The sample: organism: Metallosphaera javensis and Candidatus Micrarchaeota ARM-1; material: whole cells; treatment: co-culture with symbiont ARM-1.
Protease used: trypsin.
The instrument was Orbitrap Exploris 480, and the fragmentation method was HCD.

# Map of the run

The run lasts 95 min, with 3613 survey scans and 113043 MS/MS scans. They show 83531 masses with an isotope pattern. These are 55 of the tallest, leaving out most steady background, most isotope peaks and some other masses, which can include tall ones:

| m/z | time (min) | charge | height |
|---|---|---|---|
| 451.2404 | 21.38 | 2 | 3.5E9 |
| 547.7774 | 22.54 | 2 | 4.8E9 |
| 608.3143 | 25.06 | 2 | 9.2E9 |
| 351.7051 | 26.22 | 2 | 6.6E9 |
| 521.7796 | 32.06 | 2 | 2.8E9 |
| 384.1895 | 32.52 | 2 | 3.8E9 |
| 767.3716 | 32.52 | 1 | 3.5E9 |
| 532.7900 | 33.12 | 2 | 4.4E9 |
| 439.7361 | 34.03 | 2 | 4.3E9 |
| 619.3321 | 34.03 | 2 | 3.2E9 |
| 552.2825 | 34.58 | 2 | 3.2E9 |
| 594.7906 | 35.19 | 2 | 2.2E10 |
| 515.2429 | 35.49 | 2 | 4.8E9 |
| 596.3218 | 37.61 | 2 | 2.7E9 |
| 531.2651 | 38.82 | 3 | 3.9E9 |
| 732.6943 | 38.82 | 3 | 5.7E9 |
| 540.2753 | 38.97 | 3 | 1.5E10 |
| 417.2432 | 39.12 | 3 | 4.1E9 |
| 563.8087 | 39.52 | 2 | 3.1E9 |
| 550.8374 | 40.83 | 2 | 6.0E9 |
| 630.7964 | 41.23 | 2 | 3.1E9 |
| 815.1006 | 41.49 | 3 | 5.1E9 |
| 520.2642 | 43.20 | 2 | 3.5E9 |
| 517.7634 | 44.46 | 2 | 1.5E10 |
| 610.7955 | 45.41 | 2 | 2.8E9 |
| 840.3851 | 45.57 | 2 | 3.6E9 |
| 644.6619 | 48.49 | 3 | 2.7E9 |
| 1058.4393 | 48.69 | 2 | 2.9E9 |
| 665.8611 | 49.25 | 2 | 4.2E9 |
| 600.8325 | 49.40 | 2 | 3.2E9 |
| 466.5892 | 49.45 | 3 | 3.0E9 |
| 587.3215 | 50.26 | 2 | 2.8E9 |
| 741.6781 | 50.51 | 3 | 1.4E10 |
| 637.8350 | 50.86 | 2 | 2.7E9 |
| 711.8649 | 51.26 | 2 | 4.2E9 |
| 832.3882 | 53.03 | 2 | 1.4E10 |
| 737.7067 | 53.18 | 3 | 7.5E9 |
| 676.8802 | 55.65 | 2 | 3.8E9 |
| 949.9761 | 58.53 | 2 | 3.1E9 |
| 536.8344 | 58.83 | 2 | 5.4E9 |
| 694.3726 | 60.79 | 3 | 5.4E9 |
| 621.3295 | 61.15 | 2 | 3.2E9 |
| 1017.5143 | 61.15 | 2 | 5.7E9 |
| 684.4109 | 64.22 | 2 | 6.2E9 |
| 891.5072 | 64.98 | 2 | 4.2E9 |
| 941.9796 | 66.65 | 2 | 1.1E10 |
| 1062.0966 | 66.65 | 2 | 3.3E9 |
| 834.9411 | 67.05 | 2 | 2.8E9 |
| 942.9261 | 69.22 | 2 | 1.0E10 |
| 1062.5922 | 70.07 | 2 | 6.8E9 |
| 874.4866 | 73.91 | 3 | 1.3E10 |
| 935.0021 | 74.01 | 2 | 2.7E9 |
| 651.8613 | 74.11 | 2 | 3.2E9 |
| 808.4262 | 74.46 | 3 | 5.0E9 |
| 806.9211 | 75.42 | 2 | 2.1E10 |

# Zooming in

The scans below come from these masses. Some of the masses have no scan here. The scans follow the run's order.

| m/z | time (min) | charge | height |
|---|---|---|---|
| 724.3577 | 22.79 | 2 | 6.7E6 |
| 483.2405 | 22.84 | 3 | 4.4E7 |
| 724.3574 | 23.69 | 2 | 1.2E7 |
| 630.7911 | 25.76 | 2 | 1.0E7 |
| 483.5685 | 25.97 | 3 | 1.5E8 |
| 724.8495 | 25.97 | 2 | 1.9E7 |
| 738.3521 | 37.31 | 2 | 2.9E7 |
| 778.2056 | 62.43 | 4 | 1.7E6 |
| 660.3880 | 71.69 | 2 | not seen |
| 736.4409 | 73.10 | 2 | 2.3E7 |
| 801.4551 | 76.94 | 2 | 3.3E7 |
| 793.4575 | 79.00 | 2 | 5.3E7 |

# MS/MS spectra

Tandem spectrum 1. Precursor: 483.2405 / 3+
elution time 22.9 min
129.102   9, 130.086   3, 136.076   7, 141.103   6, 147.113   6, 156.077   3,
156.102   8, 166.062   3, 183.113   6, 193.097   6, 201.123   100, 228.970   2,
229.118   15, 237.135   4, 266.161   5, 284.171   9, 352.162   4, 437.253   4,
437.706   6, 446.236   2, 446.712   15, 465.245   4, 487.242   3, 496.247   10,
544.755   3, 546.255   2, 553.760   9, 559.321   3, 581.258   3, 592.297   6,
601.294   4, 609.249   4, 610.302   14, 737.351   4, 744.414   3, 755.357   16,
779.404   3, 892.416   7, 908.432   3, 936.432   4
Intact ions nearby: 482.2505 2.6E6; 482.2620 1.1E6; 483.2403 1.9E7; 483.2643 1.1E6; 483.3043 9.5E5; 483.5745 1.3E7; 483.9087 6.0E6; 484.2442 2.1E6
Peak annotations: 147.113 = y1+, 284.171 = y2+, 592.297 = y5+, 755.357 = y6+, 892.416 = y7+, 446.712 = y7++, 496.247 = y8++, 553.760 = y9++, 610.302 = y10++, 229.118 = b2+, 129.102 = y1-H2O+, 130.086 = y1-NH3+, 266.161 = y2-H2O+, 544.755 = y9-H2O++, 601.294 = y10-H2O++, 201.123 = a2+, 237.135 = internal VH, 352.162 = internal DVH, 465.245 = internal IDVH, 136.076 = imm Y
Match: DIIDVHYNGHHK
Confidence in the match: secure

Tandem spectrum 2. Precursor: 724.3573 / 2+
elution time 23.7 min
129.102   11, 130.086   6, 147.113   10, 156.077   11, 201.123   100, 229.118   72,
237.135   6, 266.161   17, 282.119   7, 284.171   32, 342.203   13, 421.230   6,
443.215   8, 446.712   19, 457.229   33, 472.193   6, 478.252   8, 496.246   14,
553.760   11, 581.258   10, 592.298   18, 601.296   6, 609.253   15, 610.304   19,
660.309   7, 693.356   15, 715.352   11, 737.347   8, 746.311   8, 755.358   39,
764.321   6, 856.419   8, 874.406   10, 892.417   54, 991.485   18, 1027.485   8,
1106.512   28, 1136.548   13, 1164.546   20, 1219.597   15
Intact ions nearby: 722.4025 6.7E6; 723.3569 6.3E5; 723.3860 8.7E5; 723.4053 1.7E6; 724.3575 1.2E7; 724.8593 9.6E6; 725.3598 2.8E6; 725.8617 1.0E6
Same neutral mass as scan 1, at another charge. The peaks in common include scan 1's y2+, y5+, y6+, y7+, y7++, y8++, y9++ and y10++.
Peak annotations: 147.113 = y1+, 284.171 = y2+, 421.230 = y3+, 478.252 = y4+, 592.298 = y5+, 755.358 = y6+, 892.417 = y7+, 446.712 = y7++, 991.485 = y8+, 496.246 = y8++, 1106.512 = y9+, 553.760 = y9++, 1219.597 = y10+, 610.304 = y10++, 229.118 = b2+, 342.203 = b3+, 457.229 = b4+, 693.356 = b6+, 856.419 = b7+, 1027.485 = b9+, 1164.546 = b10+, 129.102 = y1-H2O+, 130.086 = y1-NH3+, 266.161 = y2-H2O+, 601.296 = y10-H2O++, 201.123 = a2+, 1136.548 = a10+, 715.352 = precursor-H2O++, 237.135 = internal VH, 472.193 = internal HYNG
Match: DIIDVHYNGHHK
Confidence in the match: secure

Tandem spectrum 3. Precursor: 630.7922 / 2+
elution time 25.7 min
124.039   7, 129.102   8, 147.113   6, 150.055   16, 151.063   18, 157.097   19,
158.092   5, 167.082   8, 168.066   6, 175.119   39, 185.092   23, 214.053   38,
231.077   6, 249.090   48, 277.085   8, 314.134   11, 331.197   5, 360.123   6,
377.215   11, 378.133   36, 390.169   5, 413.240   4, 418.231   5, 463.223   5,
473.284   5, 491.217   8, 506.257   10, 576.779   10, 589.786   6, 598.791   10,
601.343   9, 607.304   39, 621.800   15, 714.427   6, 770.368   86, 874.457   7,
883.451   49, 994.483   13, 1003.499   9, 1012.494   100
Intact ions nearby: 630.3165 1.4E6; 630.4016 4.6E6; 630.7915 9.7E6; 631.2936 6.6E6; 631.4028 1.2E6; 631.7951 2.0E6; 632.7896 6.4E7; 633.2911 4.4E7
Peak annotations: 175.119 = y1+, 377.215 = y3+, 506.257 = y4+, 607.304 = y5+, 770.368 = y6+, 883.451 = y7+, 1012.494 = y8+, 249.090 = b2+, 378.133 = b3+, 491.217 = b4+, 158.092 = y1-NH3+, 994.483 = y8-H2O+, 185.092 = b2-CH4SO+, 231.077 = b2-H2O+, 314.134 = b3-CH4SO+, 360.123 = b3-H2O+, 463.223 = a4+, 598.791 = precursor-CH4SO++, 277.085 = internal M[Oxidation]E, 390.169 = internal M[Oxidation]EL
Match: TM[Oxidation]ELYTETTR
Confidence in the match: secure

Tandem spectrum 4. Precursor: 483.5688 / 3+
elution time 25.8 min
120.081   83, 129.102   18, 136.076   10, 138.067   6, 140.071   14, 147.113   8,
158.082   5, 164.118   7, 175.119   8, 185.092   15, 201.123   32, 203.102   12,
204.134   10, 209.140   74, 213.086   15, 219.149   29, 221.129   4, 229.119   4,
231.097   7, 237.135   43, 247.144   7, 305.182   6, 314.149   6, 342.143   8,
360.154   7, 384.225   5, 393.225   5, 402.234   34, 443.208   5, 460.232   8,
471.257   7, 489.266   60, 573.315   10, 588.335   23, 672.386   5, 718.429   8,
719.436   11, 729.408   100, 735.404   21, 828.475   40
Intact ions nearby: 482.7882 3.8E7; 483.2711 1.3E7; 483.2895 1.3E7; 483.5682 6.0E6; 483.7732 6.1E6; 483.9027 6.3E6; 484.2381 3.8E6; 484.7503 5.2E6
Peak annotations: no assignments
Match: no reliable match

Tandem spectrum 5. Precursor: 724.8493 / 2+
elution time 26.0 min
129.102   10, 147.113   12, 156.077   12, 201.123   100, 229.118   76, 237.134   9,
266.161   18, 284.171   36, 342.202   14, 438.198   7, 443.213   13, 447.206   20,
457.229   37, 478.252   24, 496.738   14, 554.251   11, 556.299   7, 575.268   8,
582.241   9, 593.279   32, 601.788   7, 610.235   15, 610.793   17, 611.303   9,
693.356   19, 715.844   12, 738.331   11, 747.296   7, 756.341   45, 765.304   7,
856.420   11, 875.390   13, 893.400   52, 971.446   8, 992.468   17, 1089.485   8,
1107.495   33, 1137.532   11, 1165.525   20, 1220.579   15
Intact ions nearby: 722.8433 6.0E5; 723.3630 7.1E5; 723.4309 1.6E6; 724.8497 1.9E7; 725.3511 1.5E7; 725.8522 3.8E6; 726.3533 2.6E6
Against scan 2, this peptide measures about 0.98 Da heavier. Shared peaks include that scan's b2+, b3+, b4+, b6+, b7+, y1+, y2+ and y4+. Moved by the same mass, divided by the ion's charge: scan 2's b10+ to 1165.525, y5+ to 593.279, y6+ to 756.341, y7+ to 893.400, y7++ to 447.206.
Peak annotations: 147.113 = y1+, 284.171 = y2+, 478.252 = y4+, 593.279 = y5+, 756.341 = y6+, 893.400 = y7+, 447.206 = y7++, 992.468 = y8+, 496.738 = y8++, 1107.495 = y9+, 554.251 = y9++, 1220.579 = y10+, 610.793 = y10++, 229.118 = b2+, 342.202 = b3+, 457.229 = b4+, 556.299 = b5+, 693.356 = b6+, 856.420 = b7+, 971.446 = b8+, 1165.525 = b10+, 129.102 = y1-H2O+, 266.161 = y2-H2O+, 1089.485 = y9-H2O+, 601.788 = y10-H2O++, 201.123 = a2+, 1137.532 = a10+, 715.844 = precursor-H2O++, 237.134 = internal VH
Match: DIIDVHYN[Deamidated]GHHK
Confidence in the match: secure

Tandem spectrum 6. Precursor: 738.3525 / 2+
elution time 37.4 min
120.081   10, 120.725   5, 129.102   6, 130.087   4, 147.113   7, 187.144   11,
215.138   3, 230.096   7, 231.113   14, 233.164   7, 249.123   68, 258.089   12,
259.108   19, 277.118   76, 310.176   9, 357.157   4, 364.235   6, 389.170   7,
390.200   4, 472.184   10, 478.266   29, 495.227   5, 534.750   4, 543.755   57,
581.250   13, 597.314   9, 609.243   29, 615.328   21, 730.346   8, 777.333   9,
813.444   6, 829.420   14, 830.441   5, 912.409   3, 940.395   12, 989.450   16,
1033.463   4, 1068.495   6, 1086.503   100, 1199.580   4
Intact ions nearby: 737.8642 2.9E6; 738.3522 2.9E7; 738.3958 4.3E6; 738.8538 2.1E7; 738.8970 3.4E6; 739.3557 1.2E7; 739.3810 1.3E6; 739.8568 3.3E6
Peak annotations: 147.113 = y1+, 310.176 = y2+, 478.266 = y4+, 615.328 = y5+, 730.346 = y6+, 829.420 = y7+, 989.450 = y8+, 495.227 = y8++, 1086.503 = y9+, 543.755 = y9++, 1199.580 = y10+, 277.118 = b2+, 390.200 = b3+, 129.102 = y1-H2O+, 130.087 = y1-NH3+, 1068.495 = y9-H2O+, 534.750 = y9-H2O++, 259.108 = b2-H2O+, 249.123 = a2+, 230.096 = internal PC[Carbamidomethyl]-CO, 258.089 = internal PC[Carbamidomethyl], 357.157 = internal PC[Carbamidomethyl]V, 472.184 = internal PC[Carbamidomethyl]VD, 609.243 = internal PC[Carbamidomethyl]VDH, 120.081 = imm F
Match: EFIPC[Carbamidomethyl]VDHPAYK
Confidence in the match: secure

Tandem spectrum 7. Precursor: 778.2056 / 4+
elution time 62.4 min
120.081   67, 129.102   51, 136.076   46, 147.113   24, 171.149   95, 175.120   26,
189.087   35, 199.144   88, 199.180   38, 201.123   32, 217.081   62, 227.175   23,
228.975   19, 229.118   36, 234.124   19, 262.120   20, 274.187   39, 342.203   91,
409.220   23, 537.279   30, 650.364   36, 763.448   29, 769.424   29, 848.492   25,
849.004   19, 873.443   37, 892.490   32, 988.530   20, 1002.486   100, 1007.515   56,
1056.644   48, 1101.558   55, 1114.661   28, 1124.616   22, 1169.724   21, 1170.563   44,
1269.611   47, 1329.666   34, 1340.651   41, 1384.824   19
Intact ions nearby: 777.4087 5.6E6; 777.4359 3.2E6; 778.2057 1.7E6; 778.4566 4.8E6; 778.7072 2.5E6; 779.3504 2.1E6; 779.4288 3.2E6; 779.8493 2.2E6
Peak annotations: 147.113 = y1+, 1056.644 = y10+, 1169.724 = y11+, 1384.824 = y13+, 1114.661 = y22++, 199.144 = b2+, 129.102 = y1-H2O+, 171.149 = a2+
Match: VVVEGGNVKPGPPLAPTLSQLGLNVGEVVK[Methyl]K
Confidence in the match: outside chance
Other contenders: VVVEGGNVKPGPPLAPTLSQLGLNVGE[Methyl]VVKK - outside chance
The site of the modification is ambiguous.

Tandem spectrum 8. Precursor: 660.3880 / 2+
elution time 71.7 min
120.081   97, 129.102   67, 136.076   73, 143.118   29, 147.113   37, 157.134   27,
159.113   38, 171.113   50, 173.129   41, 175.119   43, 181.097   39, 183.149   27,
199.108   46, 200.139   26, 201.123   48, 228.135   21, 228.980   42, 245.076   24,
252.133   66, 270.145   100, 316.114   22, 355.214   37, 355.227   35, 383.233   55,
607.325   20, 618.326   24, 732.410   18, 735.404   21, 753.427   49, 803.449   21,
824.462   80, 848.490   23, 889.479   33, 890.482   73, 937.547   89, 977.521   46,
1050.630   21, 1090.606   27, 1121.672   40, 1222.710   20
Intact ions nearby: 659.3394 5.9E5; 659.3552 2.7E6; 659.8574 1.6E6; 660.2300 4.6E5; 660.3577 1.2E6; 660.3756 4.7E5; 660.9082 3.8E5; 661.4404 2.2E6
Peak annotations: 147.113 = y1+, 355.214 = y3+, 753.427 = y7+, 824.462 = y8+, 937.547 = y9+, 1050.630 = y10+, 1121.672 = y11+, 1222.710 = y12+, 199.108 = b2+, 270.145 = b3+, 383.233 = b4+, 129.102 = y1-H2O+, 200.139 = y2-H2O+, 201.123 = y2-NH3+, 181.097 = b2-H2O+, 252.133 = b3-H2O+, 171.113 = a2+
Match: PTAILAGDLLHAK
Confidence in the match: secure

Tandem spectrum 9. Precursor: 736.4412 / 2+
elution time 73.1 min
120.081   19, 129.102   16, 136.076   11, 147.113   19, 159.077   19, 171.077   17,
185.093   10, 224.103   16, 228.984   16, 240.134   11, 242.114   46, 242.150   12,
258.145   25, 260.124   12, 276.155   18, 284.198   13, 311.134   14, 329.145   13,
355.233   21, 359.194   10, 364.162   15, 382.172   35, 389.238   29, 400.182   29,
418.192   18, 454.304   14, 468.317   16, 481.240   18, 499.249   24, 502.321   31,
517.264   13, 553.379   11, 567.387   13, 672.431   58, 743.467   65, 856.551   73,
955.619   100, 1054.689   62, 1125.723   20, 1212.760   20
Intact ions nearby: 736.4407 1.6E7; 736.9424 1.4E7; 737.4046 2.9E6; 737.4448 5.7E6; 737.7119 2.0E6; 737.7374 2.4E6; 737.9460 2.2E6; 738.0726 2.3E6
Peak annotations: 147.113 = y1+, 276.155 = y2+, 389.238 = y3+, 502.321 = y4+, 672.431 = y6+, 743.467 = y7+, 856.551 = y8+, 955.619 = y9+, 1054.689 = y10+, 1125.723 = y11+, 1212.760 = y12+, 159.077 = b2+, 260.124 = b3+, 418.192 = b5+, 517.264 = b6+, 129.102 = y1-H2O+, 258.145 = y2-H2O+, 242.114 = b3-H2O+, 329.145 = b4-H2O+, 400.182 = b5-H2O+, 499.249 = b6-H2O+, 242.150 = internal LAG, 284.198 = internal VLA, 355.233 = internal LAGL, 359.194 = internal TSAV
Match: GTTSAVVLAGLLLEK
Confidence in the match: secure

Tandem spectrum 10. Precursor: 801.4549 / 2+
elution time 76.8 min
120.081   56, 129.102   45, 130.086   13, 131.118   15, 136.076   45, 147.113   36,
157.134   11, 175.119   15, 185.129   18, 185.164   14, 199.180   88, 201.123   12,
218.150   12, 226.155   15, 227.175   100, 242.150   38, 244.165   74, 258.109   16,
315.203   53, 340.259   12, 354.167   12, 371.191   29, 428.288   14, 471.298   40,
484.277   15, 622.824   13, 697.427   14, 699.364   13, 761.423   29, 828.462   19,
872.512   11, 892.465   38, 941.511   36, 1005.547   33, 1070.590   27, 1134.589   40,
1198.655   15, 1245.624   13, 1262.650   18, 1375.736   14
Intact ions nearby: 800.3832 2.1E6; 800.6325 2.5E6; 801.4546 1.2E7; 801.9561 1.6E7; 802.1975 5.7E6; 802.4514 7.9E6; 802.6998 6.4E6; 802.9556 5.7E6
Peak annotations: 147.113 = y1+, 244.165 = y2+, 315.203 = y3+, 428.288 = y4+, 761.423 = y7+, 892.465 = y8+, 1005.547 = y9+, 1134.589 = y10+, 1262.650 = y11+, 1375.736 = y12+, 227.175 = b2+, 340.259 = b3+, 129.102 = y1-H2O+, 130.086 = y1-NH3+, 226.155 = y2-H2O+, 697.427 = y7-CH4SO+, 828.462 = y8-CH4SO+, 1070.590 = y10-CH4SO+, 1198.655 = y11-CH4SO+, 1245.624 = y11-NH3+, 622.824 = y11-H2O++, 199.180 = a2+, 157.134 = internal IA-CO, 185.129 = internal IA, 242.150 = internal LQ, 258.109 = internal QE, 371.191 = internal LQE, 484.277 = internal LLQE
Match: LLLQELMSM[Oxidation]VIAPK
Confidence in the match: secure

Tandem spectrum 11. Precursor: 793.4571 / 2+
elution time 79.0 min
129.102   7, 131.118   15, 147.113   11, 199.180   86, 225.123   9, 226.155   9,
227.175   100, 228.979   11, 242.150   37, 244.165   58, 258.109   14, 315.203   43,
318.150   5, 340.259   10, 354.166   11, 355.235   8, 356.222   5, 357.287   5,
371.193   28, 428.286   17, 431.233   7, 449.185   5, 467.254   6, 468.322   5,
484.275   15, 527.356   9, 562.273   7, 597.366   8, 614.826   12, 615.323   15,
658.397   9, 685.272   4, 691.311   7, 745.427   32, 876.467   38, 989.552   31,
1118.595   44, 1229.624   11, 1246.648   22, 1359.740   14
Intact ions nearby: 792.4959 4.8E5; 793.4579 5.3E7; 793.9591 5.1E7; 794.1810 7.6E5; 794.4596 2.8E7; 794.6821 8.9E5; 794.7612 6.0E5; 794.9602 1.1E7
Relative to scan 10, the neutral mass is about 16.00 Da lighter. Shared peaks include scan 10's b2+, b3+, y1+, y2+, y3+ and y4+. Moved by the same mass: that scan's y7+ to 745.427, y8+ to 876.467, y9+ to 989.552, y10+ to 1118.595, y11+ to 1246.648.
Peak annotations: 147.113 = y1+, 244.165 = y2+, 315.203 = y3+, 428.286 = y4+, 527.356 = y5+, 658.397 = y6+, 745.427 = y7+, 876.467 = y8+, 989.552 = y9+, 1118.595 = y10+, 1246.648 = y11+, 1359.740 = y12+, 227.175 = b2+, 340.259 = b3+, 468.322 = b4+, 597.366 = b5+, 129.102 = y1-H2O+, 226.155 = y2-H2O+, 1229.624 = y11-NH3+, 614.826 = y11-H2O++, 615.323 = y11-NH3++, 199.180 = a2+, 242.150 = internal LQ, 258.109 = internal QE, 318.150 = internal SMV, 355.235 = internal LLQ, 371.193 = internal LQE, 431.233 = internal SMVI, 484.275 = internal LLQE
Match: LLLQELMSMVIAPK
Confidence in the match: secure

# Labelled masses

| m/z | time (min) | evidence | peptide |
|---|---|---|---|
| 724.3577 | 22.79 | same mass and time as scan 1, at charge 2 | DIIDVHYNGHHK |
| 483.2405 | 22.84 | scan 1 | DIIDVHYNGHHK |
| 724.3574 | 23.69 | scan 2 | DIIDVHYNGHHK |
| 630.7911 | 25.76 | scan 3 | TM[Oxidation]ELYTETTR |
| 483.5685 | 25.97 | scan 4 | unassigned |
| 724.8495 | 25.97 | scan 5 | DIIDVHYN[Deamidated]GHHK |
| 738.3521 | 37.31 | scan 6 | EFIPC[Carbamidomethyl]VDHPAYK |
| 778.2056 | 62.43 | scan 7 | VVVEGGNVKPGPPLAPTLSQLGLNVGEVVK[Methyl]K (only a guess) |
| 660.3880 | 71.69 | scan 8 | PTAILAGDLLHAK |
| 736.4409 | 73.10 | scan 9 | GTTSAVVLAGLLLEK |
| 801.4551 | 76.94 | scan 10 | LLLQELMSM[Oxidation]VIAPK |
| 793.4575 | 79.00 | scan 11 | LLLQELMSMVIAPK |